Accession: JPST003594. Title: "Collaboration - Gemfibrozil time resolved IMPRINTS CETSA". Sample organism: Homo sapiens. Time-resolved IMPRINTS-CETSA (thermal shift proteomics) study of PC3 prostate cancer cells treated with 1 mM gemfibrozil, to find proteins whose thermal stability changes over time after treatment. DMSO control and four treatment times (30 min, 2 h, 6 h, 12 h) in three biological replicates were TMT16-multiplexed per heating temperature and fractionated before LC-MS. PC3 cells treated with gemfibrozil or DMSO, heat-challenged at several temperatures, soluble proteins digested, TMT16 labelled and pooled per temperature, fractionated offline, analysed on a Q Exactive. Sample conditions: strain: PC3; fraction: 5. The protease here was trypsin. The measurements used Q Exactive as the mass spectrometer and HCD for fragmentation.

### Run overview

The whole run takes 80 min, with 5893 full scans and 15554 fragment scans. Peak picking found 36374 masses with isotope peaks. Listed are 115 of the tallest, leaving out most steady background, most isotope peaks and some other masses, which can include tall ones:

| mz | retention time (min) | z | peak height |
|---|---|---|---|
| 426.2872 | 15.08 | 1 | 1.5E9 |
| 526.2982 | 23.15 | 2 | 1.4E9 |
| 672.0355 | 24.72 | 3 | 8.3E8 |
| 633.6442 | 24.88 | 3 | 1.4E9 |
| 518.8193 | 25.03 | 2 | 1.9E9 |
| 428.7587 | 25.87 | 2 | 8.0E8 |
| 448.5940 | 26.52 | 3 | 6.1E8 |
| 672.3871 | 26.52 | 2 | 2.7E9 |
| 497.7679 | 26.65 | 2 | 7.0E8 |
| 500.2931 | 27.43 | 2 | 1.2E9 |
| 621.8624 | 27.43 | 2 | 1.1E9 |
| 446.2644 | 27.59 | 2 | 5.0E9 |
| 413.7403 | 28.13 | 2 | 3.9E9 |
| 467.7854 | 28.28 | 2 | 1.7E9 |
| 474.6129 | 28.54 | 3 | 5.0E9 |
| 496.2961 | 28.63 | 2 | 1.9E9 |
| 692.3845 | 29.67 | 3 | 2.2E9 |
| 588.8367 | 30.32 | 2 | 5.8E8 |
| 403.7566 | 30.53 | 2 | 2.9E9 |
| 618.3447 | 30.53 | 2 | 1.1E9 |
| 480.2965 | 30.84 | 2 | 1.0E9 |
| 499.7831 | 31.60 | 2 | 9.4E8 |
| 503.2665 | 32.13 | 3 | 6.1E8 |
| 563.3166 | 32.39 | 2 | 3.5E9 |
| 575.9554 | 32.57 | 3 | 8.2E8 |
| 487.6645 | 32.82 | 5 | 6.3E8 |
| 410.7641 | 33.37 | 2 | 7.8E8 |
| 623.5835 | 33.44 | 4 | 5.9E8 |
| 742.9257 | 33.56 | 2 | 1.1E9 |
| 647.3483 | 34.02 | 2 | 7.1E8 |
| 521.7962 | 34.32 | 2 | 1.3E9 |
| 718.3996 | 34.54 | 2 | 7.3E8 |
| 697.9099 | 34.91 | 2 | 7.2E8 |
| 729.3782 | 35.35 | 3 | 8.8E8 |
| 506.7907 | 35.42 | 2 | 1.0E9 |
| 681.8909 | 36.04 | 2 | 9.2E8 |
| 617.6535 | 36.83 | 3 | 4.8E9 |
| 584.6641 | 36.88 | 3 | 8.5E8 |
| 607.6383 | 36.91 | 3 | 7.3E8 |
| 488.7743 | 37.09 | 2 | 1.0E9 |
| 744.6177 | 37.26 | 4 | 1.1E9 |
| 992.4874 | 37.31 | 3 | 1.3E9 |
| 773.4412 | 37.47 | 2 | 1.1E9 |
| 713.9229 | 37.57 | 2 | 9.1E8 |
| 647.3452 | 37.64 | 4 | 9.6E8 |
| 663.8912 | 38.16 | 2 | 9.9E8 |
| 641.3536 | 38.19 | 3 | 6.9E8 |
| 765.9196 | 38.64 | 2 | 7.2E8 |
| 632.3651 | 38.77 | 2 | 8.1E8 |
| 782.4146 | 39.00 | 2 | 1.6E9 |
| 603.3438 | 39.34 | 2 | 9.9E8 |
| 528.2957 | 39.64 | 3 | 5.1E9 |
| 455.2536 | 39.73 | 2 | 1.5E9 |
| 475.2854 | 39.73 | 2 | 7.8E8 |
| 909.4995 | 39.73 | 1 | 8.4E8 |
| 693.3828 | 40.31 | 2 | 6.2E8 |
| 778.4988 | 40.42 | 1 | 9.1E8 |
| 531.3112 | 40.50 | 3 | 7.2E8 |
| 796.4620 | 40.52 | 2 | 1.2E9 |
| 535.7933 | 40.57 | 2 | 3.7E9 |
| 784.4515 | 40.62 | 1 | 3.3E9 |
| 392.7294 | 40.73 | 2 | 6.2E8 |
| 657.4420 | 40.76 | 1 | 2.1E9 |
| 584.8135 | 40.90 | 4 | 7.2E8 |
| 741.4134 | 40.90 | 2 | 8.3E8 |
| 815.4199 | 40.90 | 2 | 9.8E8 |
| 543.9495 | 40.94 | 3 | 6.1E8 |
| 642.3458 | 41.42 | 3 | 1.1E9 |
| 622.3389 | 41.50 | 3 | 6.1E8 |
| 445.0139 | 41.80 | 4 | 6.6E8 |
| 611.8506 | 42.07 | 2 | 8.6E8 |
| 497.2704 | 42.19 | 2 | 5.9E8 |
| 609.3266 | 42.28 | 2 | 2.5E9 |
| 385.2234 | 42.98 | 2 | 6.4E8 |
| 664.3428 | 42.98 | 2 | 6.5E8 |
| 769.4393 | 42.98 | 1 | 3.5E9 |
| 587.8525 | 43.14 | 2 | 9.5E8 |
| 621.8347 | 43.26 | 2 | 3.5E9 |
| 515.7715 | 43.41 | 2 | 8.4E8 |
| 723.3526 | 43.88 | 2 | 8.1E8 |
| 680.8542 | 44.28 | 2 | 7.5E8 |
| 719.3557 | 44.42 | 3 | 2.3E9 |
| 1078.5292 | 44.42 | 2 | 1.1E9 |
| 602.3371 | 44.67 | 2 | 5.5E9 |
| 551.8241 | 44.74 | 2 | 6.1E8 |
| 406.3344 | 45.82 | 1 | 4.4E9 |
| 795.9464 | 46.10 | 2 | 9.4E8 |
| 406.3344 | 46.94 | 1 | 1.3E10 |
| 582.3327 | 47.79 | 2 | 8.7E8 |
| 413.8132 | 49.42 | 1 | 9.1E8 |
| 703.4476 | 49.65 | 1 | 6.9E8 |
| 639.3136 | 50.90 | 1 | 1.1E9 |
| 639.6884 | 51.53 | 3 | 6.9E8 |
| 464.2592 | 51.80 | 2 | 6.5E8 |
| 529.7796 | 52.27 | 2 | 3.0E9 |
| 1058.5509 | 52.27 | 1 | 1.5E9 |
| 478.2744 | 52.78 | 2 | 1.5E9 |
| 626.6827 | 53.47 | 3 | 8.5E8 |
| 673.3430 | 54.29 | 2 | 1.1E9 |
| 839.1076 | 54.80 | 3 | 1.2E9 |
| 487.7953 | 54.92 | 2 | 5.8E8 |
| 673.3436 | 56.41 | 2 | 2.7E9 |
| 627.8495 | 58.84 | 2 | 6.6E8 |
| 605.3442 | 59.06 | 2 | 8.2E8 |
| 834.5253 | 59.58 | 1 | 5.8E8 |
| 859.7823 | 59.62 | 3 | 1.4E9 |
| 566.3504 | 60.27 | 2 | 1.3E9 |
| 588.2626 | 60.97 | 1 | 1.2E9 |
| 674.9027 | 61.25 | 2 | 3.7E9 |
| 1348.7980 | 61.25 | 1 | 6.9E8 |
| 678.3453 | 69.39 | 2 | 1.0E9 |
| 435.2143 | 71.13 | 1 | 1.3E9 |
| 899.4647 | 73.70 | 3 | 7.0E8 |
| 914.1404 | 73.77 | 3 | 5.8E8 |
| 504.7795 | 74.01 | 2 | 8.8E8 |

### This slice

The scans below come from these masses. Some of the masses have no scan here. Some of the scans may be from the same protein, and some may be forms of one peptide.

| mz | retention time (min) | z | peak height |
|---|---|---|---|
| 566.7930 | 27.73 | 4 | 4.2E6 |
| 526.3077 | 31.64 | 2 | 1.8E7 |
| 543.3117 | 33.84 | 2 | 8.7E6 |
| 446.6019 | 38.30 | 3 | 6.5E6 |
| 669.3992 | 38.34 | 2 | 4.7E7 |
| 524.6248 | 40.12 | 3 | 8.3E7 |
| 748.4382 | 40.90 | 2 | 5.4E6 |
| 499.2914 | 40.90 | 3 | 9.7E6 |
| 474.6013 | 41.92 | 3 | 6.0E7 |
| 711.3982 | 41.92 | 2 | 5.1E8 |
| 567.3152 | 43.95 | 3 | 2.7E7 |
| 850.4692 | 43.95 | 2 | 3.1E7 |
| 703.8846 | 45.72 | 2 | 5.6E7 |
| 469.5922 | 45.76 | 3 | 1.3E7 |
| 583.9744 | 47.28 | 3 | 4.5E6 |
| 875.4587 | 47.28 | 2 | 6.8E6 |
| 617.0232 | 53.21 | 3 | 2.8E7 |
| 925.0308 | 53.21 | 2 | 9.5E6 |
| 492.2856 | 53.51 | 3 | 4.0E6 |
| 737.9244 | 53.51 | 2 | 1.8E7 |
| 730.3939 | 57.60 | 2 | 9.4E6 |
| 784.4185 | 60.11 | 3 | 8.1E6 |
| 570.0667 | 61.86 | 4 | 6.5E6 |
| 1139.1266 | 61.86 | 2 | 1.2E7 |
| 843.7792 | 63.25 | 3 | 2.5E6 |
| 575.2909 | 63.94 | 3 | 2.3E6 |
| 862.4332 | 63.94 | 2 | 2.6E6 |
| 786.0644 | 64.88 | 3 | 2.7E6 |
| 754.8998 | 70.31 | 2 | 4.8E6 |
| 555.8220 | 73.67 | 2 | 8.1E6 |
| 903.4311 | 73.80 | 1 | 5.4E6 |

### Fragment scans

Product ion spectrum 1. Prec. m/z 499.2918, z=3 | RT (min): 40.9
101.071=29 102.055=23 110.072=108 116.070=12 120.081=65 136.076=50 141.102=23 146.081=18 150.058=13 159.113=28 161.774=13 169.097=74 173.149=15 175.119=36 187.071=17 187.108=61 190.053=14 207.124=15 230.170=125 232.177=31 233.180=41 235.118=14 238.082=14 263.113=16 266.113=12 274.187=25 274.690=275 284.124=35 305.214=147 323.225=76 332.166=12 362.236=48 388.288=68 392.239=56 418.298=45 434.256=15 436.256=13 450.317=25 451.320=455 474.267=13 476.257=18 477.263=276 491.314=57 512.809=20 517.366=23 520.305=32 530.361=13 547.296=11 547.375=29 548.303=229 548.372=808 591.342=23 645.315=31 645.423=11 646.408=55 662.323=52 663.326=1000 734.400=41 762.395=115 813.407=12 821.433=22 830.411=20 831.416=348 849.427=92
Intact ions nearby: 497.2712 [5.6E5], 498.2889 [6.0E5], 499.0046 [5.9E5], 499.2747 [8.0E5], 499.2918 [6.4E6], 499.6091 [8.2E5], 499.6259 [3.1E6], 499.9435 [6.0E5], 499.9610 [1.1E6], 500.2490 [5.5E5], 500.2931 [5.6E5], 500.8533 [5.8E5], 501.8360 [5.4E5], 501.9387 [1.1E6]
Matches:
1) [TMTpro]-GDADVSVPK[TMTpro]: 99%
Matched peaks: 159.113 -> internal VS-CO, 169.097 -> internal VS-H2O, 187.071 -> internal DA, 187.108 -> internal VS, 274.690 -> y2^2+, 305.214 -> cleaved tag, 362.236 -> b1, 451.320 -> y1, 477.263 -> b2, 520.305 -> a3, 530.361 -> y2-H2O, 548.303 -> b3, 548.372 -> y2, 645.315 -> b4-H2O, 663.326 -> b4, 734.400 -> a5, 762.395 -> b5, 821.433 -> a6, 831.416 -> b6-H2O, 849.427 -> b6

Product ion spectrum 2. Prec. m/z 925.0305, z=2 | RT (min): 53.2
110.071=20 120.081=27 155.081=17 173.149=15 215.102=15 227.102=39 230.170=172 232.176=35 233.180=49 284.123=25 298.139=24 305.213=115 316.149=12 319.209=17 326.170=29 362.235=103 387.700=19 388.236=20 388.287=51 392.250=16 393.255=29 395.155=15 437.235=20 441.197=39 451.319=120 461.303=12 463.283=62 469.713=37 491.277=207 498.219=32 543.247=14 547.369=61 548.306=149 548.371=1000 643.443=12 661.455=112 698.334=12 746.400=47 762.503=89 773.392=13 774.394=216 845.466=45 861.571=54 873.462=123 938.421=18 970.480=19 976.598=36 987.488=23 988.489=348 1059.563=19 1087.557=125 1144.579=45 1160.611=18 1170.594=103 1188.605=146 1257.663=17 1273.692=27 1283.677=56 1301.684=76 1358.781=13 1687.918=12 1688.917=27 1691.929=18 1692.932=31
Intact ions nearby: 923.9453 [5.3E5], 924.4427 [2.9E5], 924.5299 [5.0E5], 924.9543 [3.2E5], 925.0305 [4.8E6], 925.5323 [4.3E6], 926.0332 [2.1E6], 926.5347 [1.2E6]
Matches:
1) [TMTpro]-GEGPEVDVTLPK[TMTpro]: 99%
Matched peaks: 155.081 -> internal GP, 215.102 -> internal VD, 227.102 -> internal PE, 284.123 -> internal EGP, 298.139 -> internal DVT-H2O, 305.213 -> cleaved tag, 316.149 -> internal DVT, 326.170 -> internal PEV, 362.235 -> b1, 441.197 -> internal PEVD, 451.319 -> y1, 463.283 -> a2, 491.277 -> b2, 548.371 -> y2, 643.443 -> y3-H2O, 661.455 -> y3, 746.400 -> a5, 762.503 -> y4, 774.394 -> b5, 845.466 -> a6, 861.571 -> y5, 873.462 -> b6, 970.480 -> b7-H2O, 976.598 -> y6, 988.489 -> b7, 1059.563 -> a8, 1087.557 -> b8, 1160.611 -> a9, 1170.594 -> b9-H2O, 1188.605 -> b9, 1273.692 -> a10, 1283.677 -> b10-H2O, 1301.684 -> b10, 1358.781 -> y10

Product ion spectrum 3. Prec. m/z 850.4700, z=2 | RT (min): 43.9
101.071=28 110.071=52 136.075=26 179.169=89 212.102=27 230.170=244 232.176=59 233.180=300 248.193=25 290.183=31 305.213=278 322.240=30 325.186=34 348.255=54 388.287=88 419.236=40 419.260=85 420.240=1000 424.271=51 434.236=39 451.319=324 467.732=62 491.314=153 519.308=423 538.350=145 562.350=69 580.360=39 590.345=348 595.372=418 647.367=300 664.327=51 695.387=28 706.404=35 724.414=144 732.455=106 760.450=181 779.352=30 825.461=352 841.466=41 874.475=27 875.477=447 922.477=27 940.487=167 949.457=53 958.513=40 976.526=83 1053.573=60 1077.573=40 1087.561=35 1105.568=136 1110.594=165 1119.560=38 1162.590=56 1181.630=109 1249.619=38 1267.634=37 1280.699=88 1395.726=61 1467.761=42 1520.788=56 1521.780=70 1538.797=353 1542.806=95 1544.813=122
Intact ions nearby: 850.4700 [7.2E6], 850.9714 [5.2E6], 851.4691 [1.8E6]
Matches:
1) [TMTpro]-DVAGLDTEGSK[TMTpro]: 99%
Matched peaks: 305.213 -> cleaved tag, 420.240 -> b1, 451.319 -> y1, 491.314 -> a2, 519.308 -> b2, 538.350 -> y2, 562.350 -> a3, 590.345 -> b3, 595.372 -> y3, 647.367 -> b4, 706.404 -> y4-H2O, 724.414 -> y4, 732.455 -> a5, 760.450 -> b5, 825.461 -> y5, 841.466 -> precursor-H2O^2+, 875.477 -> b6, 922.477 -> y6-H2O, 940.487 -> y6, 958.513 -> b7-H2O, 976.526 -> b7, 1053.573 -> y7, 1077.573 -> a8, 1087.561 -> b8-H2O, 1105.568 -> b8, 1110.594 -> y8, 1162.590 -> b9, 1181.630 -> y9, 1249.619 -> b10, 1280.699 -> y10

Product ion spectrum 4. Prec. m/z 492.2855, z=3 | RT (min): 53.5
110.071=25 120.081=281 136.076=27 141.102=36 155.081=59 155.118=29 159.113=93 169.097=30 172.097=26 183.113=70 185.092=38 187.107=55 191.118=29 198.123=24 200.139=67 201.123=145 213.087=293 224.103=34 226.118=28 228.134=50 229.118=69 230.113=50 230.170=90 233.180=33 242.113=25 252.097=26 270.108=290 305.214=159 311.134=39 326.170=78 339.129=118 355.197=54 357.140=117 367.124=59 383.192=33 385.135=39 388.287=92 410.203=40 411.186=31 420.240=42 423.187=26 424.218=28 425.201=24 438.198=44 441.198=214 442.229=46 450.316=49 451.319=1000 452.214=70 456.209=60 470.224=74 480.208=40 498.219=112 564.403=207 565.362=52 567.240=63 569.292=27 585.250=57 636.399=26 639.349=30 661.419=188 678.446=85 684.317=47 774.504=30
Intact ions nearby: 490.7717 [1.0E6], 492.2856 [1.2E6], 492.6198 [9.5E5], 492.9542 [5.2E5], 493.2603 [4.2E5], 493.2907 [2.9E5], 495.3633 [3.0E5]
Matches:
1) VSGPDLDLNLK[TMTpro]: 99%
Matched peaks: 159.113 -> a2, 169.097 -> b2-H2O, 187.107 -> b2, 224.103 -> internal SGP-H2O, 226.118 -> b3-H2O, 242.113 -> internal SGP, 270.108 -> internal GPD, 305.214 -> cleaved tag, 326.170 -> internal PDL, 357.140 -> internal SGPD, 383.192 -> internal GPDL, 438.198 -> b5-H2O, 441.198 -> internal PDLD, 451.319 -> y1, 456.209 -> b5, 564.403 -> y2, 569.292 -> b6, 661.419 -> y3-NH3, 678.446 -> y3, 684.317 -> b7, 774.504 -> y4-NH3

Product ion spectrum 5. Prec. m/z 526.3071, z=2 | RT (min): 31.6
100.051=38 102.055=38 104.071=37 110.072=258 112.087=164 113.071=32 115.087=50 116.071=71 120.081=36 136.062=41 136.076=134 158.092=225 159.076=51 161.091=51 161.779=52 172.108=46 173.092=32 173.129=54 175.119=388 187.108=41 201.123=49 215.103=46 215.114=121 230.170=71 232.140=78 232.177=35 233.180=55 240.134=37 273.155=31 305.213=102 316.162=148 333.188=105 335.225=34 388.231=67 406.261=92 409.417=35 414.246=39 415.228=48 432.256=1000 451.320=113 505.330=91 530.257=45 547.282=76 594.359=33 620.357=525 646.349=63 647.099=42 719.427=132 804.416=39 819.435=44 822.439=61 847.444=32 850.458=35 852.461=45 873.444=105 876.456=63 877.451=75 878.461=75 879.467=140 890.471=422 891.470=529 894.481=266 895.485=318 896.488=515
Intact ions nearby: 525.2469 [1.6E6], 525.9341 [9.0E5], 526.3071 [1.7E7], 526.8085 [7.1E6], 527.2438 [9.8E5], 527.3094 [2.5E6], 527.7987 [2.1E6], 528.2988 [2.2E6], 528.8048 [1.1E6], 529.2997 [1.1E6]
Matches:
1) [TMTpro]-TVDVTGR: 99%
Matched peaks: 112.087 -> imm(R-NH3), 158.092 -> y1-NH3, 159.076 -> internal TG, 173.129 -> internal VT-CO, 175.119 -> y1, 187.108 -> internal VD-CO, 201.123 -> internal VT, 215.103 -> internal VD, 215.114 -> y2-NH3, 232.140 -> y2, 305.213 -> cleaved tag, 316.162 -> y3-NH3, 333.188 -> y3, 406.261 -> b1, 414.246 -> y4-H2O, 415.228 -> y4-NH3, 432.256 -> y4, 505.330 -> b2, 530.257 -> y5-NH3, 547.282 -> y5, 620.357 -> b3, 646.349 -> y6, 719.427 -> b4

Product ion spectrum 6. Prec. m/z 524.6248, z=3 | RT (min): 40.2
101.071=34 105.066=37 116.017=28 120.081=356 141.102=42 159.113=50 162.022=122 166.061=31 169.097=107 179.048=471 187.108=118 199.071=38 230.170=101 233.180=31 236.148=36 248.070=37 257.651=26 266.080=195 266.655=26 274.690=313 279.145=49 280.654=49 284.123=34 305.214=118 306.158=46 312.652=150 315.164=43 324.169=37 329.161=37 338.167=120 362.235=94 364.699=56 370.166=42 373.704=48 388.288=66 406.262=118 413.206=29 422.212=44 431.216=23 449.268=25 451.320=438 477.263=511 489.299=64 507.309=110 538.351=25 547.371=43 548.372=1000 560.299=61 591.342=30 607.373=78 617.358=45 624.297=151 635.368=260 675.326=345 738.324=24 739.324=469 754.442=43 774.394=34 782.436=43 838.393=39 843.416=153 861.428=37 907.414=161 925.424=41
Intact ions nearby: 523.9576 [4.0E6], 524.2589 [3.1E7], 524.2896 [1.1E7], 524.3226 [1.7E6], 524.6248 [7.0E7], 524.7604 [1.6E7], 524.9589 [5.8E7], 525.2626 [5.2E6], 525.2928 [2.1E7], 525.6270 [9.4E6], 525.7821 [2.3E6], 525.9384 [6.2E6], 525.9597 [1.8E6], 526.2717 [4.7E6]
Matches:
1) [TMTpro]-GDM[Oxidation]DVSVPK[TMTpro]: 99%
Matched peaks: 159.113 -> internal VS-CO, 169.097 -> internal VS-H2O, 187.108 -> internal VS, 274.690 -> y2^2+, 305.214 -> cleaved tag, 362.235 -> b1, 449.268 -> a2, 451.320 -> y1, 477.263 -> b2, 548.372 -> y2, 560.299 -> b3-CH4SO, 624.297 -> b3, 675.326 -> b4-CH4SO, 739.324 -> b4, 774.394 -> b5-CH4SO, 838.393 -> b5, 861.428 -> b6-CH4SO, 907.414 -> b6-H2O, 925.424 -> b6

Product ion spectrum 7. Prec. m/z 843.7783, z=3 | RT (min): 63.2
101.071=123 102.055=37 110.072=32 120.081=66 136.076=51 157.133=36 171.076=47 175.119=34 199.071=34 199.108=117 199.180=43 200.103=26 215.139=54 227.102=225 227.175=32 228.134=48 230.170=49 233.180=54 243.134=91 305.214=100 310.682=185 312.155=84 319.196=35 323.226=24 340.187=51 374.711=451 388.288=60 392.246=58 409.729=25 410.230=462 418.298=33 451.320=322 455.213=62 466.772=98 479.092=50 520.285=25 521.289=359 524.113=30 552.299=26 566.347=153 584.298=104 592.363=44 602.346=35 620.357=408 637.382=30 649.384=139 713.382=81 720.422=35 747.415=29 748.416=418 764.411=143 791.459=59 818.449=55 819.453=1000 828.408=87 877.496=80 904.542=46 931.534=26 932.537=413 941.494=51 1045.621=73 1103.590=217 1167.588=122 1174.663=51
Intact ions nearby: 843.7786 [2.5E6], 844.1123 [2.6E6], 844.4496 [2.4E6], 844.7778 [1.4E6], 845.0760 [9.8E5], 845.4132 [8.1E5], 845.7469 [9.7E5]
Matches:
1) [TMTpro]-SEVQAIIESTPELDM[Oxidation]DK[TMTpro]: 99%
Matched peaks: 101.071 -> imm(Q), 102.055 -> imm(E), 199.108 -> internal TP, 199.180 -> internal II-CO, 200.103 -> internal QA, 215.139 -> internal IE-CO, 227.102 -> internal PE, 227.175 -> internal II, 228.134 -> internal VQ, 243.134 -> internal IE, 305.214 -> cleaved tag, 340.187 -> internal PEL, 392.246 -> b1, 451.320 -> y1, 455.213 -> internal PELD, 521.289 -> b2, 552.299 -> y7-CH4SO^2+, 566.347 -> y2, 584.298 -> y7^2+, 592.363 -> a3, 602.346 -> b3-H2O, 620.357 -> b3, 649.384 -> y3-CH4SO, 713.382 -> y3, 720.422 -> a4, 748.416 -> b4, 764.411 -> y4-CH4SO, 791.459 -> a5, 819.453 -> b5, 828.408 -> y4, 877.496 -> y5-CH4SO, 904.542 -> a6, 932.537 -> b6, 941.494 -> y5, 1045.621 -> b7, 1103.590 -> y7-CH4SO, 1167.588 -> y7, 1174.663 -> b8

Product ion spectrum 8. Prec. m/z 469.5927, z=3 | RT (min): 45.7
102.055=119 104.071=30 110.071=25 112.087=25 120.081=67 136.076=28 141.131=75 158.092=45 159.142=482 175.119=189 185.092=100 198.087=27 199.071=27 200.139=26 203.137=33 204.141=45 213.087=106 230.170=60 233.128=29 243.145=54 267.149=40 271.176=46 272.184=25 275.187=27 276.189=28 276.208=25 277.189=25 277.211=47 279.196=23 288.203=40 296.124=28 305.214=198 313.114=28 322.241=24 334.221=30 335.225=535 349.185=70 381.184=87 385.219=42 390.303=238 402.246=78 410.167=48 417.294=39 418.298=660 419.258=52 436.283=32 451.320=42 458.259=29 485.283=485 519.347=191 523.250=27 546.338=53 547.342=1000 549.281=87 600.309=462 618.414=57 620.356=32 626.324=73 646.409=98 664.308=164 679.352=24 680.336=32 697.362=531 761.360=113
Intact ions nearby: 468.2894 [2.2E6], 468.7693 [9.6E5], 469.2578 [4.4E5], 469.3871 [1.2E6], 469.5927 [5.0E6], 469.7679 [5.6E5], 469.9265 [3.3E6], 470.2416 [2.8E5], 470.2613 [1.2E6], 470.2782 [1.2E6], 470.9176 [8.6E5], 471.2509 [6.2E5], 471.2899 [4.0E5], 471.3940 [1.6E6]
Matches:
1) [TMTpro]-LEVPDM[Oxidation]NIR: 99%
Matched peaks: 102.055 -> imm(E), 112.087 -> imm(R-NH3), 158.092 -> y1-NH3, 175.119 -> y1, 185.092 -> internal PD-CO, 213.087 -> internal PD, 271.176 -> y2-NH3, 288.203 -> y2, 305.214 -> cleaved tag, 349.185 -> y6-CH4SO^2+, 381.184 -> y6^2+, 385.219 -> y3-NH3, 390.303 -> a1, 402.246 -> y3, 418.298 -> b1, 485.283 -> y4-CH4SO, 519.347 -> a2, 547.342 -> b2, 549.281 -> y4, 600.309 -> y5-CH4SO, 618.414 -> a3, 646.409 -> b3, 664.308 -> y5, 697.362 -> y6-CH4SO, 761.360 -> y6

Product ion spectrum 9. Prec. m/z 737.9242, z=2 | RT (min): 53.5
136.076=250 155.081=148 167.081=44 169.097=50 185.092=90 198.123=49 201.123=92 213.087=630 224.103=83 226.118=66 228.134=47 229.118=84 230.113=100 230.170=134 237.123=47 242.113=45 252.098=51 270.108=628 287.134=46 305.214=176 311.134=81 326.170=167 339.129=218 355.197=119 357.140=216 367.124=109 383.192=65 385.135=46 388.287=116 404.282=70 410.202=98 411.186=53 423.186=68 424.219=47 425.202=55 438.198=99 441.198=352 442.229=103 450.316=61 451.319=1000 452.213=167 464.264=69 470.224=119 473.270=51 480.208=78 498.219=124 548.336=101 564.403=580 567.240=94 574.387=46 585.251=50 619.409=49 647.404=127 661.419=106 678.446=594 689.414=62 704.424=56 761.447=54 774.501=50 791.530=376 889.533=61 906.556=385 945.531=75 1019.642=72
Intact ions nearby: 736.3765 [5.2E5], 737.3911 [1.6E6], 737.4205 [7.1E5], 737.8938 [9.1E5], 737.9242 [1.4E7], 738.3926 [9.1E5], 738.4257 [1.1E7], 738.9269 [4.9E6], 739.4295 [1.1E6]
Same neutral mass as scan 4, in a different charge state and at about the same time. Shared peaks include that scan's y1, y2 and y3.
Matches:
1) VSGPDLDLNLK[TMTpro]: 99%
Matched peaks: 169.097 -> b2-H2O, 224.103 -> internal SGP-H2O, 226.118 -> b3-H2O, 242.113 -> internal SGP, 270.108 -> internal GPD, 305.214 -> cleaved tag, 326.170 -> internal PDL, 357.140 -> internal SGPD, 383.192 -> internal GPDL, 438.198 -> b5-H2O, 441.198 -> internal PDLD, 451.319 -> y1, 564.403 -> y2, 661.419 -> y3-NH3, 678.446 -> y3, 774.501 -> y4-NH3, 791.530 -> y4, 889.533 -> y5-NH3, 906.556 -> y5, 1019.642 -> y6

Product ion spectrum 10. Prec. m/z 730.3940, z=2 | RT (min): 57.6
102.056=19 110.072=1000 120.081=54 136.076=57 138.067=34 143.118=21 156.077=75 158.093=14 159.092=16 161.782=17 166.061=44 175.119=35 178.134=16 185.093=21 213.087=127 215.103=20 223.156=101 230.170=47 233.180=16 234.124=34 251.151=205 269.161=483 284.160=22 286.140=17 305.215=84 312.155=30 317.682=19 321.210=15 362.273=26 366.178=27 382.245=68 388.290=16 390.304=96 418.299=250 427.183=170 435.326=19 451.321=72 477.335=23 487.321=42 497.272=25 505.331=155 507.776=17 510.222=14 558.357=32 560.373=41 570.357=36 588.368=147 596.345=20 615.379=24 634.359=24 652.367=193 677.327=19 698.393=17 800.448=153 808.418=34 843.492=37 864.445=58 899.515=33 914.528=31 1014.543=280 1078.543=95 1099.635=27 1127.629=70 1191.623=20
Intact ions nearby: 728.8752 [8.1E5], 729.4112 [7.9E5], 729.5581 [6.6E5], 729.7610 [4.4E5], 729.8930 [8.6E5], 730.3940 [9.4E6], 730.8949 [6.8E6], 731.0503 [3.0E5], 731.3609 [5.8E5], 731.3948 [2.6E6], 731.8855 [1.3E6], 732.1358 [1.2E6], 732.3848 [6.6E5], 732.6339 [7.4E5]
Matches:
1) [TMTpro]-ISM[Oxidation]PDVDLHL: 99%
Matched peaks: 110.072 -> imm(H), 185.093 -> internal PD-CO, 213.087 -> internal PD, 215.103 -> internal DV, 251.151 -> y2-H2O, 269.161 -> y2, 305.215 -> cleaved tag, 312.155 -> internal PDV, 366.178 -> internal DLH, 382.245 -> y3, 390.304 -> a1, 418.299 -> b1, 427.183 -> internal PDVD, 477.335 -> a2, 487.321 -> b2-H2O, 497.272 -> y4, 505.331 -> b2, 588.368 -> b3-CH4SO, 596.345 -> y5, 634.359 -> b3-H2O, 652.367 -> b3, 677.327 -> internal PDVDLH, 698.393 -> precursor-CH4SO^2+, 800.448 -> b5-CH4SO, 808.418 -> y7, 864.445 -> b5, 899.515 -> b6-CH4SO, 1014.543 -> b7-CH4SO, 1078.543 -> b7, 1127.629 -> b8-CH4SO, 1191.623 -> b8

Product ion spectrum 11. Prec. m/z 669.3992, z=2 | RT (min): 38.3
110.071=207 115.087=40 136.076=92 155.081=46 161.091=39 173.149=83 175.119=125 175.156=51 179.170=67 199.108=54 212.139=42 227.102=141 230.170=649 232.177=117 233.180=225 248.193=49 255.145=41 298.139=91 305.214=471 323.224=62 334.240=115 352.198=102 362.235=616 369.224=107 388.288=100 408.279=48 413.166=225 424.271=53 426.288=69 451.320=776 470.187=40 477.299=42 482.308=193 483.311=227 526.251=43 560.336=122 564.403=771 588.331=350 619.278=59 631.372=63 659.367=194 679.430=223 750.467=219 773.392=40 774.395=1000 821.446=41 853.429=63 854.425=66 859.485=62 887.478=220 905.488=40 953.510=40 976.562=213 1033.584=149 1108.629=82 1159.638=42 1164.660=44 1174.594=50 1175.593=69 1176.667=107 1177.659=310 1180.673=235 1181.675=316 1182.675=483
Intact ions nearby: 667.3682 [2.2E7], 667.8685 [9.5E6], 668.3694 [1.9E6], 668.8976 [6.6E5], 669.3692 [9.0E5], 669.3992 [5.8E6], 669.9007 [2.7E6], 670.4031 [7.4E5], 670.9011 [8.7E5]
Matches:
1) [TMTpro]-GPEADIK[TMTpro]: 95%
Matched peaks: 199.108 -> internal PE-CO, 227.102 -> internal PE, 298.139 -> internal PEA, 305.214 -> cleaved tag, 334.240 -> a1, 362.235 -> b1, 413.166 -> internal PEAD, 451.320 -> y1, 526.251 -> internal PEADI, 560.336 -> a3, 564.403 -> y2, 588.331 -> b3, 631.372 -> a4, 659.367 -> b4, 679.430 -> y3, 750.467 -> y4, 774.395 -> b5, 859.485 -> a6, 887.478 -> b6, 976.562 -> y6

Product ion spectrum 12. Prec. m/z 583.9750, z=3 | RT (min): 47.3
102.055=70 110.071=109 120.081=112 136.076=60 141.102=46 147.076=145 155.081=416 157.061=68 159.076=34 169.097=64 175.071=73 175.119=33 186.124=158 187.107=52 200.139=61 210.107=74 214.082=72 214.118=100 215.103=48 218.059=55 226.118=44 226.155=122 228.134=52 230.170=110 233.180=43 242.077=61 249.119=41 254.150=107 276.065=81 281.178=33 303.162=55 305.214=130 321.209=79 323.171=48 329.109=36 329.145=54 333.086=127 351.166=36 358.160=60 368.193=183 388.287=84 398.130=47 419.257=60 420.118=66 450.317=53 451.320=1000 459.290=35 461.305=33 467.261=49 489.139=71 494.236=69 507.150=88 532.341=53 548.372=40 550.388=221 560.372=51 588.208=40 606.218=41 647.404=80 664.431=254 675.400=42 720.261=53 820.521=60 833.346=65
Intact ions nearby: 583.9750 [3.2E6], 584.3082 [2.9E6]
Matches:
1) SSGC[Carbamidomethyl]DVNLPGVNVK[TMTpro]: 99%
Matched peaks: 147.076 -> a2, 157.061 -> b2-H2O, 175.071 -> b2, 214.082 -> b3-H2O, 254.150 -> internal PGV, 305.214 -> cleaved tag, 329.145 -> internal DVN, 333.086 -> internal GC[Carbamidomethyl]D, 368.193 -> internal PGVN, 420.118 -> internal SGC[Carbamidomethyl]D, 451.320 -> y1, 459.290 -> y6^2+, 467.261 -> internal PGVNV, 489.139 -> b5-H2O, 507.150 -> b5, 550.388 -> y2, 588.208 -> b6-H2O, 606.218 -> b6, 647.404 -> y3-NH3, 664.431 -> y3, 720.261 -> b7, 820.521 -> y5, 833.346 -> b8

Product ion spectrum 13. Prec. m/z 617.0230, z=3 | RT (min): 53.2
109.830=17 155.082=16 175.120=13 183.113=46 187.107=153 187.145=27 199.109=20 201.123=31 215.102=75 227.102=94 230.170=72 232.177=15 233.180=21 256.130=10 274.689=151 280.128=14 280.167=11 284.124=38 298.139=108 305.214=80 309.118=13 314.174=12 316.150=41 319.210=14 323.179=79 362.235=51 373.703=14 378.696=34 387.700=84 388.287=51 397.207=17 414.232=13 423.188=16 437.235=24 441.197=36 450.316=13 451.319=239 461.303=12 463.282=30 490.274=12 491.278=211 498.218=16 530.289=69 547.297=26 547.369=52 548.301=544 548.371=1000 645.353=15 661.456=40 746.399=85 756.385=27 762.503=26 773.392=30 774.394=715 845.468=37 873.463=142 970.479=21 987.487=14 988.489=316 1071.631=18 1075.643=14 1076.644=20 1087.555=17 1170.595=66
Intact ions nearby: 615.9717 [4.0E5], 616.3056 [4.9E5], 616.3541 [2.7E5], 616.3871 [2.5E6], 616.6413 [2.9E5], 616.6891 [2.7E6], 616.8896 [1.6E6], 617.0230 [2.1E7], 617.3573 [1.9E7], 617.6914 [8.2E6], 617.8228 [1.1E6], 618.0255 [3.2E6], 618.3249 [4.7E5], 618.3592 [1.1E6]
The same neutral mass as scan 2, in a different charge state and at about the same time. The peaks in common include scan 2's b5, b6, b7, b8, y1, y2, y3 and y4.
Matches:
1) [TMTpro]-GEGPEVDVTLPK[TMTpro]: 99%
Matched peaks: 155.082 -> internal GP, 183.113 -> internal VT-H2O, 187.107 -> internal VD-CO, 199.109 -> internal PE-CO, 201.123 -> internal VT, 215.102 -> internal VD, 227.102 -> internal PE, 274.689 -> y2^2+, 284.124 -> internal EGP, 298.139 -> internal DVT-H2O, 305.214 -> cleaved tag, 316.150 -> internal DVT, 362.235 -> b1, 441.197 -> internal PEVD, 451.319 -> y1, 463.282 -> a2, 491.278 -> b2, 530.289 -> b3-H2O, 548.301 -> b3, 548.371 -> y2, 645.353 -> b4, 661.456 -> y3, 746.399 -> a5, 756.385 -> b5-H2O, 762.503 -> y4, 774.394 -> b5, 845.468 -> a6, 873.463 -> b6, 970.479 -> b7-H2O, 988.489 -> b7, 1087.555 -> b8, 1170.595 -> b9-H2O

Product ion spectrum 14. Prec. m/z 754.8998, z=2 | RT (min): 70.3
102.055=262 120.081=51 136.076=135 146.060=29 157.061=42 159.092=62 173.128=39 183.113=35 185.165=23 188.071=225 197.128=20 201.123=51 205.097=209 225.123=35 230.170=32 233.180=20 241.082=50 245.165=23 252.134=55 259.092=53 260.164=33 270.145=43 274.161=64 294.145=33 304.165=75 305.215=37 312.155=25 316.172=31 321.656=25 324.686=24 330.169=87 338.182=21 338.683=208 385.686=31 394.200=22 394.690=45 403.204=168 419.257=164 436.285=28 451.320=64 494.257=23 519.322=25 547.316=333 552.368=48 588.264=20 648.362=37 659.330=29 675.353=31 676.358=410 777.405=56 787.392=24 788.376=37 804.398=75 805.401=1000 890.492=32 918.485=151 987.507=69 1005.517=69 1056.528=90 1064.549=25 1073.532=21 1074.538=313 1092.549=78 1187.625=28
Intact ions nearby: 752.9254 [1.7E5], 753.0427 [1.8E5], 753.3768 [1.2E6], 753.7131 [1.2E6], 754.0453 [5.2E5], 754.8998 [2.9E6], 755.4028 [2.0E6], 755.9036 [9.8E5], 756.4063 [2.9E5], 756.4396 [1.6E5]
Matches:
1) [TMTpro]-NQEELSSLVW: 99%
Matched peaks: 102.055 -> imm(E), 159.092 -> imm(W), 173.128 -> internal LS-CO, 183.113 -> internal LS-H2O, 201.123 -> internal LS, 205.097 -> y1, 241.082 -> internal EE-H2O, 259.092 -> internal EE, 304.165 -> y2, 305.215 -> cleaved tag, 419.257 -> b1, 519.322 -> a2, 547.316 -> b2, 648.362 -> a3, 659.330 -> b3-NH3, 676.358 -> b3, 777.405 -> a4, 787.392 -> b4-H2O, 788.376 -> b4-NH3, 805.401 -> b4, 890.492 -> a5, 918.485 -> b5, 987.507 -> b6-H2O, 1005.517 -> b6, 1064.549 -> a7, 1074.538 -> b7-H2O, 1092.549 -> b7, 1187.625 -> b8-H2O

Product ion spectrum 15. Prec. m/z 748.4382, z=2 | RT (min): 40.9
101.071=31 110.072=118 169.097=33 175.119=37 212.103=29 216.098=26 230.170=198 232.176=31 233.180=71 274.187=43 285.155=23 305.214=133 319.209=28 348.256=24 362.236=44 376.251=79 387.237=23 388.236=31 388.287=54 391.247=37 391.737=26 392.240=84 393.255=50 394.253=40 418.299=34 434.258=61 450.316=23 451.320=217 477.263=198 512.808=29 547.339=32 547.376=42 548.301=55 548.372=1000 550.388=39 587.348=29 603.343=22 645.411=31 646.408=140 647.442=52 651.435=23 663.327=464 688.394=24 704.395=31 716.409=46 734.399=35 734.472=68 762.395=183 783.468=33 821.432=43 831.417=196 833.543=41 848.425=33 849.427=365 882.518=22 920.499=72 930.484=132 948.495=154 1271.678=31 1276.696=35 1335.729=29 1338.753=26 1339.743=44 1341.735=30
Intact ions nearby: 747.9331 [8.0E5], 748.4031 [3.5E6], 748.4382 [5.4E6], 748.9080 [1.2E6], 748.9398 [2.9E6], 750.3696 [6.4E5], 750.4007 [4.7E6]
Same neutral mass as scan 1, at another charge and at about the same time. Shared peaks include that scan's b1, b2, b3, b4, b5, b6, y1 and y2.
Matches:
1) [TMTpro]-GDADVSVPK[TMTpro]: 90%
Matched peaks: 305.214 -> cleaved tag, 362.236 -> b1, 451.320 -> y1, 477.263 -> b2, 548.301 -> b3, 548.372 -> y2, 647.442 -> y3, 663.327 -> b4, 734.399 -> a5, 734.472 -> y4, 762.395 -> b5, 821.432 -> a6, 831.417 -> b6-H2O, 833.543 -> y5, 849.427 -> b6, 920.499 -> a7, 930.484 -> b7-H2O, 948.495 -> b7

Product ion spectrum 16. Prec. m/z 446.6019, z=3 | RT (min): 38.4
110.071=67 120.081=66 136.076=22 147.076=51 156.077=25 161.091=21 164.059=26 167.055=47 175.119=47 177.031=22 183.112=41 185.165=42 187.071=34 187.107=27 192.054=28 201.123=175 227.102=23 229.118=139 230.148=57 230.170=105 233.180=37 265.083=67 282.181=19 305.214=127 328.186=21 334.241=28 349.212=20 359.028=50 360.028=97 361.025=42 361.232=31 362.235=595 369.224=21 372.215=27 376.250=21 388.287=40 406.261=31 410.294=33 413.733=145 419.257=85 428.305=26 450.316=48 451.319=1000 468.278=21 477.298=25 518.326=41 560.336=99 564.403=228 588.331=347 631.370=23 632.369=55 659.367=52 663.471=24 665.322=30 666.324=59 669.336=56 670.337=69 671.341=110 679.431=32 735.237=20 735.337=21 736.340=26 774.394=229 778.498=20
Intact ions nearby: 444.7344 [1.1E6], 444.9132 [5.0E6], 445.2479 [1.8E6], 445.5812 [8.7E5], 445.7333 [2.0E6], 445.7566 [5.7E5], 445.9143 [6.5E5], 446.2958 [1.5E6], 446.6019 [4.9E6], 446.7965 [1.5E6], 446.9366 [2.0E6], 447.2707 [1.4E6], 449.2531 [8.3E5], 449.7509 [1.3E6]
Same neutral mass as scan 11, in a different charge state and at about the same time. The peaks in common include scan 11's b1, b3, b4, b5, y1, y2 and y3.
Matches:
1) [TMTpro]-GPEADIK[TMTpro]: 98%
Matched peaks: 187.071 -> internal AD, 201.123 -> internal DI-CO, 227.102 -> internal PE, 229.118 -> internal DI, 305.214 -> cleaved tag, 334.241 -> a1, 362.235 -> b1, 451.319 -> y1, 560.336 -> a3, 564.403 -> y2, 588.331 -> b3, 631.370 -> a4, 659.367 -> b4, 679.431 -> y3, 774.394 -> b5

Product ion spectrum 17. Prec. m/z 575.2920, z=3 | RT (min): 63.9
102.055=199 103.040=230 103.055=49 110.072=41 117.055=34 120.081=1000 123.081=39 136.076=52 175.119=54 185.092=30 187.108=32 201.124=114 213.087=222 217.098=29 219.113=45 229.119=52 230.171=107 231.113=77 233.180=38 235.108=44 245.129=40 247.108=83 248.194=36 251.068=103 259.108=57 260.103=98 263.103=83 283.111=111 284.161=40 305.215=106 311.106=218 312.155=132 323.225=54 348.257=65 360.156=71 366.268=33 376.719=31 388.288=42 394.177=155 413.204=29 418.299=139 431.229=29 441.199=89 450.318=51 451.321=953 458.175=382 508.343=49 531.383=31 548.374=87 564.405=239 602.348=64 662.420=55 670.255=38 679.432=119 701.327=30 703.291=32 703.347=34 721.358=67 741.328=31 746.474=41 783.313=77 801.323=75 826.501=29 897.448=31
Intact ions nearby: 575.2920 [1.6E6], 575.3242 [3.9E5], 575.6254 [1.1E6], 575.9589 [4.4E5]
Matches:
1) M[Oxidation]YFPDVEFDIK[TMTpro]: 99%
Matched peaks: 102.055 -> imm(E), 120.081 -> imm(F), 136.076 -> imm(Y), 185.092 -> internal PD-CO, 201.124 -> internal VE-CO, 213.087 -> internal PD, 229.119 -> internal VE, 235.108 -> internal FD-CO, 245.129 -> internal FP, 247.108 -> b2-CH4SO, 263.103 -> internal FD, 283.111 -> a2, 305.215 -> cleaved tag, 311.106 -> b2, 312.155 -> internal PDV, 360.156 -> internal FPD, 394.177 -> b3-CH4SO, 441.199 -> internal PDVE, 451.321 -> y1, 458.175 -> b3, 564.405 -> y2, 670.255 -> b5, 679.432 -> y3, 703.291 -> internal PDVEFD, 826.501 -> y4

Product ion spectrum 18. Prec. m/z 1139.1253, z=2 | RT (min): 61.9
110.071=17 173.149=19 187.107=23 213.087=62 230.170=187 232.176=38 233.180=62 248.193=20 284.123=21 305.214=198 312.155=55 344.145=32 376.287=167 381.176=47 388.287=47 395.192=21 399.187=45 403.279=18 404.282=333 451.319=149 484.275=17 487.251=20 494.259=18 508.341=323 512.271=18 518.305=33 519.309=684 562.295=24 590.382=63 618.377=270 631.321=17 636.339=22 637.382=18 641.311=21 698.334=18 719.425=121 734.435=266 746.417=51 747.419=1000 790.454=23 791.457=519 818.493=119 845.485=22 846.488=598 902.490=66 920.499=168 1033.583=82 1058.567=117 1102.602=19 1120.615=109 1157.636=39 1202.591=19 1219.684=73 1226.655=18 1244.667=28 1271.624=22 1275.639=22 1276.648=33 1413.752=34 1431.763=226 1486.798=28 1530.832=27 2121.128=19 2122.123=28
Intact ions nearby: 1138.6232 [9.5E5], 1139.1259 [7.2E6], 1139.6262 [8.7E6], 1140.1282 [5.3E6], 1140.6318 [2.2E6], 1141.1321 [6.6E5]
Matches:
1) [TMTpro]-VDVEVPDVSLEGPEGK[TMTpro]: 99%
Matched peaks: 187.107 -> internal VS, 213.087 -> internal PD, 284.123 -> internal EGP, 305.214 -> cleaved tag, 312.155 -> internal VPD, 344.145 -> internal DVE, 376.287 -> a1, 399.187 -> internal PDVS, 404.282 -> b1, 451.319 -> y1, 508.341 -> y2, 512.271 -> internal PDVSL, 519.309 -> b2, 590.382 -> a3, 618.377 -> b3, 637.382 -> y3, 641.311 -> internal PDVSLE, 719.425 -> a4, 734.435 -> y4, 747.419 -> b4, 791.457 -> y5, 818.493 -> a5, 846.488 -> b5, 902.490 -> y6-H2O, 920.499 -> y6, 1033.583 -> y7, 1058.567 -> b7, 1102.602 -> y8-H2O, 1120.615 -> y8, 1157.636 -> b8, 1219.684 -> y9, 1226.655 -> b9-H2O, 1244.667 -> b9, 1413.752 -> y11-H2O, 1431.763 -> y11, 1486.798 -> b11, 1530.832 -> y12

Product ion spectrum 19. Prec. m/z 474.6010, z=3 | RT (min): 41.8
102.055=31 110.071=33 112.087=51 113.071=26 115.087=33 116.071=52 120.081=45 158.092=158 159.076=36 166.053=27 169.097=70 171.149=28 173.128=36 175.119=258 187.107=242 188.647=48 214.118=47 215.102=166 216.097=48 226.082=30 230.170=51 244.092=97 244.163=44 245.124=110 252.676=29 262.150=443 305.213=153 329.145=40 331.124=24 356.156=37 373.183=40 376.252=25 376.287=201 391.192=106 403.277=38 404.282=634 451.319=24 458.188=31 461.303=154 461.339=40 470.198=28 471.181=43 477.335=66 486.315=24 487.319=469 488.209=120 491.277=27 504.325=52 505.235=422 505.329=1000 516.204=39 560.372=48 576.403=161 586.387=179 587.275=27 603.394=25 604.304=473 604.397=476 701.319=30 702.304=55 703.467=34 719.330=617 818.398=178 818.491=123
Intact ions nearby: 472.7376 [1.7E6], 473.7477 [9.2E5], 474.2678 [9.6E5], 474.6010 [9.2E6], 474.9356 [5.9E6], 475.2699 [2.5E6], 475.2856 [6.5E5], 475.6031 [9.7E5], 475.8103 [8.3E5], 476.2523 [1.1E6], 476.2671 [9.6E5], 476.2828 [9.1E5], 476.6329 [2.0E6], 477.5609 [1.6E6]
Matches:
1) [TMTpro]-VTVVDVNESR: 99%
Matched peaks: 102.055 -> imm(E), 112.087 -> imm(R-NH3), 158.092 -> y1-NH3, 175.119 -> y1, 187.107 -> internal VD-CO, 214.118 -> internal VN, 215.102 -> internal VD, 216.097 -> internal NE-CO, 226.082 -> internal NE-H2O, 244.092 -> internal NE, 245.124 -> y2-NH3, 262.150 -> y2, 305.213 -> cleaved tag, 329.145 -> internal DVN, 331.124 -> internal NES, 373.183 -> y3-H2O, 376.287 -> a1, 391.192 -> y3, 404.282 -> b1, 458.188 -> internal DVNE, 477.335 -> a2, 487.319 -> b2-H2O, 488.209 -> y4-NH3, 505.235 -> y4, 505.329 -> b2, 576.403 -> a3, 586.387 -> b3-H2O, 587.275 -> y5-NH3, 604.304 -> y5, 604.397 -> b3, 701.319 -> y6-H2O, 702.304 -> y6-NH3, 703.467 -> b4, 719.330 -> y6, 818.398 -> y7, 818.491 -> b5

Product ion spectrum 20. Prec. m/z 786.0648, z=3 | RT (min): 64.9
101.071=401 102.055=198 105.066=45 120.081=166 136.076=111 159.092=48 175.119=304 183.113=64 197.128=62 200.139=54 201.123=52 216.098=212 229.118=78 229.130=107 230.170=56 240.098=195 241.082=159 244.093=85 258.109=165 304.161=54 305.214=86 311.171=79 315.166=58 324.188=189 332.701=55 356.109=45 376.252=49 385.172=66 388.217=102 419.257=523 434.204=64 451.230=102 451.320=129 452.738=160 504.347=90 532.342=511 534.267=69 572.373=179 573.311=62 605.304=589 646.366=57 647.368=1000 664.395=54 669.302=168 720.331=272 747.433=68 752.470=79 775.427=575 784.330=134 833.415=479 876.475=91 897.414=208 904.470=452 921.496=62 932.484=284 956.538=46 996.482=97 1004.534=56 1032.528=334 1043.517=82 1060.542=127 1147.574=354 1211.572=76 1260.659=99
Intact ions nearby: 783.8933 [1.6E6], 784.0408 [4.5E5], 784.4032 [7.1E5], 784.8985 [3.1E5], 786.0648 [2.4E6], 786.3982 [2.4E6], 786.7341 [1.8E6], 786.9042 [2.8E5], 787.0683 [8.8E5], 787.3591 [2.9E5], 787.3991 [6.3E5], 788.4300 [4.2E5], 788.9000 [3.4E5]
Matches:
1) [TMTpro]-NLDQEQLSQVLDAM[Oxidation]FER: 99%
Matched peaks: 101.071 -> imm(Q), 102.055 -> imm(E), 120.081 -> imm(F), 175.119 -> y1, 183.113 -> internal LS-H2O, 201.123 -> internal LS, 216.098 -> internal SQ, 229.118 -> internal LD, 240.098 -> internal QE-H2O, 244.093 -> internal DQ, 258.109 -> internal QE, 304.161 -> y2, 305.214 -> cleaved tag, 315.166 -> internal SQV, 419.257 -> b1, 434.204 -> y3-NH3, 451.230 -> y3, 504.347 -> a2, 532.342 -> b2, 534.267 -> y4-CH4SO, 605.304 -> y5-CH4SO, 647.368 -> b3, 669.302 -> y5, 720.331 -> y6-CH4SO, 747.433 -> a4, 775.427 -> b4, 784.330 -> y6, 833.415 -> y7-CH4SO, 876.475 -> a5, 897.414 -> y7, 904.470 -> b5, 932.484 -> y8-CH4SO, 996.482 -> y8, 1004.534 -> a6, 1032.528 -> b6, 1060.542 -> y9-CH4SO, 1147.574 -> y10-CH4SO, 1211.572 -> y10, 1260.659 -> y11-CH4SO

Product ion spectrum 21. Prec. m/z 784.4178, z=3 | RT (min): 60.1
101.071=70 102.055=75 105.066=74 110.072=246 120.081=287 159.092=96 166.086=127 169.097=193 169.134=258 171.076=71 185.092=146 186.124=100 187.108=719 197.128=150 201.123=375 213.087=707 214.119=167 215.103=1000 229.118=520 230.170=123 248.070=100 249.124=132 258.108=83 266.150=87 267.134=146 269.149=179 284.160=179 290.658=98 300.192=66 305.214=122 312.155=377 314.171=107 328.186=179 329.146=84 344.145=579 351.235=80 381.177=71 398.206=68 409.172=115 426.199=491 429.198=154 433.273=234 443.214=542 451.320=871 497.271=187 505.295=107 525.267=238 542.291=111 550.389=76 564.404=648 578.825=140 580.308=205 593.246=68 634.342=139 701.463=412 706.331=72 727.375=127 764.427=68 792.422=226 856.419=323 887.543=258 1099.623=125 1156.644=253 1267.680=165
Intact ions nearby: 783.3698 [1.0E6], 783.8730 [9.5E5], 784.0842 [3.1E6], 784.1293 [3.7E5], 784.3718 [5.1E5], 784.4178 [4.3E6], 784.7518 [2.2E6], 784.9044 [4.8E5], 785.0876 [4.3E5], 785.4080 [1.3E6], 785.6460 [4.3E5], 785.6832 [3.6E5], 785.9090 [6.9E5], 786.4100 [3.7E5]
Matches:
1) VDIDVPDVDVQGPDWHLK[TMTpro]: 90%
Matched peaks: 101.071 -> imm(Q), 110.072 -> imm(H), 159.092 -> imm(W), 169.134 -> internal VP-CO, 185.092 -> internal PD-CO, 187.108 -> a2, 197.128 -> internal VP, 201.123 -> internal DI-CO, 213.087 -> internal PD, 215.103 -> b2, 229.118 -> internal DI, 300.192 -> a3, 305.214 -> cleaved tag, 312.155 -> internal DVP, 314.171 -> internal VDV, 328.186 -> b3, 344.145 -> internal DID, 351.235 -> y3^2+, 429.198 -> internal DVDV, 443.214 -> b4, 451.320 -> y1, 564.404 -> y2, 578.825 -> y7^2+, 634.342 -> y8-NH3^2+, 701.463 -> y3, 887.543 -> y4, 1099.623 -> y6, 1156.644 -> y7, 1267.680 -> y8-NH3

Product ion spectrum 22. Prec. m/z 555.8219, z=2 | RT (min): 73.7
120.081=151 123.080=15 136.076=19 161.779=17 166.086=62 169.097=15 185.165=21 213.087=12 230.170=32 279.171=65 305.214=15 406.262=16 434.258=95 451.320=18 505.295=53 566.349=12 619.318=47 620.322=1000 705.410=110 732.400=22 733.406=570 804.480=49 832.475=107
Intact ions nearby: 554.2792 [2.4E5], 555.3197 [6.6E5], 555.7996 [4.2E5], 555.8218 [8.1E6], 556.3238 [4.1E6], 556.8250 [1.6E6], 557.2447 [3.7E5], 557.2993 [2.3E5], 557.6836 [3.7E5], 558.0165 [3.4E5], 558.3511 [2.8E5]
Matches:
1) [TMTpro]-EADLVFI: 95%
Matched peaks: 120.081 -> imm(F), 279.171 -> y2, 305.214 -> cleaved tag, 406.262 -> a1, 434.258 -> b1, 505.295 -> b2, 620.322 -> b3, 705.410 -> a4, 733.406 -> b4, 804.480 -> a5, 832.475 -> b5

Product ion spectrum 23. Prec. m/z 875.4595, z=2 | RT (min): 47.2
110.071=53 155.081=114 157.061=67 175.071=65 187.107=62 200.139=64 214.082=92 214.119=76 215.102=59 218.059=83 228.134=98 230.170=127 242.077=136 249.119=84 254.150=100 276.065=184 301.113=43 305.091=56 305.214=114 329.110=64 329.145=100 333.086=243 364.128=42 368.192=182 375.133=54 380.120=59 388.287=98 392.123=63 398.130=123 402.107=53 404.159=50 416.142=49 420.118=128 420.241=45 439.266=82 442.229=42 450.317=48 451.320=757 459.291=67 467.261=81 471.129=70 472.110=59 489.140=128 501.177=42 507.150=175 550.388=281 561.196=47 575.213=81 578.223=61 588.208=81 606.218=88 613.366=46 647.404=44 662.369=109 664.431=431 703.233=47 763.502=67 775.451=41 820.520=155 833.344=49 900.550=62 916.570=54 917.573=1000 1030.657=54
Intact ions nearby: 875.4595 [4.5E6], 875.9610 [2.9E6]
The same neutral mass as scan 12, in a different charge state and at about the same time. Recurring here: that scan's b2, b5, b6, b8, y1, y2, y3 and y5.
Matches:
1) SSGC[Carbamidomethyl]DVNLPGVNVK[TMTpro]: 99%
Matched peaks: 155.081 -> internal PG, 157.061 -> b2-H2O, 175.071 -> b2, 187.107 -> internal DV-CO, 200.139 -> internal NL-CO, 214.082 -> b3-H2O, 214.119 -> internal VN, 215.102 -> internal DV, 218.059 -> internal GC[Carbamidomethyl], 228.134 -> internal NL, 254.150 -> internal PGV, 276.065 -> internal C[Carbamidomethyl]D, 305.091 -> internal SGC[Carbamidomethyl], 305.214 -> cleaved tag, 329.145 -> internal DVN, 333.086 -> internal GC[Carbamidomethyl]D, 364.128 -> a4, 368.192 -> internal PGVN, 375.133 -> internal C[Carbamidomethyl]DV, 392.123 -> b4, 420.118 -> internal SGC[Carbamidomethyl]D, 442.229 -> internal DVNL, 451.320 -> y1, 467.261 -> internal PGVNV, 489.140 -> b5-H2O, 507.150 -> b5, 550.388 -> y2, 578.223 -> a6, 588.208 -> b6-H2O, 606.218 -> b6, 647.404 -> y3-NH3, 664.431 -> y3, 703.233 -> b7-NH3, 763.502 -> y4, 820.520 -> y5, 833.344 -> b8, 900.550 -> y6-NH3, 917.573 -> y6, 1030.657 -> y7

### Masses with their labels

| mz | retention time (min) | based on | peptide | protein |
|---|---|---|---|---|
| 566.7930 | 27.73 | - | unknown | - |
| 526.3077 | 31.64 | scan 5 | [TMTpro]-TVDVTGR | AHNAK |
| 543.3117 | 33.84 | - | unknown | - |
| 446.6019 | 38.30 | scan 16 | [TMTpro]-GPEADIK[TMTpro] | AHNAK |
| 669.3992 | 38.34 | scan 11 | [TMTpro]-GPEADIK[TMTpro] | AHNAK |
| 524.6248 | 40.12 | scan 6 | [TMTpro]-GDM[Oxidation]DVSVPK[TMTpro] | AHNAK |
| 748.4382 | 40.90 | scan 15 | [TMTpro]-GDADVSVPK[TMTpro] | AHNAK |
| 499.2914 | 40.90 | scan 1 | [TMTpro]-GDADVSVPK[TMTpro] | AHNAK |
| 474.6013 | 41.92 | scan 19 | [TMTpro]-VTVVDVNESR | UGDH |
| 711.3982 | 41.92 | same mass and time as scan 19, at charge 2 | [TMTpro]-VTVVDVNESR | UGDH |
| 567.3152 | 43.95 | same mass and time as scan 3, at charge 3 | [TMTpro]-DVAGLDTEGSK[TMTpro] | SPAG9 |
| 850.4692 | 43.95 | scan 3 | [TMTpro]-DVAGLDTEGSK[TMTpro] | SPAG9 |
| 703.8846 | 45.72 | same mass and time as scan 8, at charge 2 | [TMTpro]-LEVPDM[Oxidation]NIR | AHNAK |
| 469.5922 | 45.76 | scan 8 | [TMTpro]-LEVPDM[Oxidation]NIR | AHNAK |
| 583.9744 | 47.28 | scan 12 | SSGC[Carbamidomethyl]DVNLPGVNVK[TMTpro] | AHNAK |
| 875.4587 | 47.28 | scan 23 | SSGC[Carbamidomethyl]DVNLPGVNVK[TMTpro] | AHNAK |
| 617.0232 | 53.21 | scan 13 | [TMTpro]-GEGPEVDVTLPK[TMTpro] | AHNAK |
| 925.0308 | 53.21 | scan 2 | [TMTpro]-GEGPEVDVTLPK[TMTpro] | AHNAK |
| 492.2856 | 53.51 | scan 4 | VSGPDLDLNLK[TMTpro] | AHNAK |
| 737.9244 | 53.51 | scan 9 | VSGPDLDLNLK[TMTpro] | AHNAK |
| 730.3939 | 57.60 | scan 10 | [TMTpro]-ISM[Oxidation]PDVDLHL | AHNAK |
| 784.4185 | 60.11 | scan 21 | VDIDVPDVDVQGPDWHLK[TMTpro] | AHNAK |
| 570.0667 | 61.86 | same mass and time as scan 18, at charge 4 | [TMTpro]-VDVEVPDVSLEGPEGK[TMTpro] | AHNAK |
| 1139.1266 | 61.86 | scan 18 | [TMTpro]-VDVEVPDVSLEGPEGK[TMTpro] | AHNAK |
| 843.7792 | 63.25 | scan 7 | [TMTpro]-SEVQAIIESTPELDM[Oxidation]DK[TMTpro] | SPAG9 |
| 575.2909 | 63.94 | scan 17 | M[Oxidation]YFPDVEFDIK[TMTpro] | AHNAK |
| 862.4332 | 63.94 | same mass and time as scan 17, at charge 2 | M[Oxidation]YFPDVEFDIK[TMTpro] | AHNAK |
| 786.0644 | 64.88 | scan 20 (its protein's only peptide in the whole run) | [TMTpro]-NLDQEQLSQVLDAM[Oxidation]FER | PRKAR2A (rests on one peptide) |
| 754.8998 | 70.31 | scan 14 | [TMTpro]-NQEELSSLVW | SPAG9 |
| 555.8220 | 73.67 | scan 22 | [TMTpro]-EADLVFI | UGDH |
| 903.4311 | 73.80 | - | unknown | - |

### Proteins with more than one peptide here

- Scans 1, 2, 4, 5, 6, 8, 9, 10, 11, 12, 13, 15, 16, 17, 18, 21 and 23: 12 peptides of Neuroblast differentiation-associated protein AHNAK (AHNAK, Q09666). These scans cover residues 161-167, 818-827, 1290-1305, 1669-1677, 1871-1879, 2482-2490, 3617-3628, 4170-4187, 4752-4758, 5088-5098, 5297-5307 and 5499-5512 of its 5890 residues.
- Scans 3, 7 and 14: 3 peptides of C-Jun-amino-terminal kinase-interacting protein 4 (SPAG9, O60271). These scans cover residues 339-355, 715-725 and 750-759 of its 1321 residues.
- Scans 19 and 22: 2 peptides of UDP-glucose 6-dehydrogenase (UGDH, O60701). These scans cover residues 32-41 and 81-87 of its 494 residues.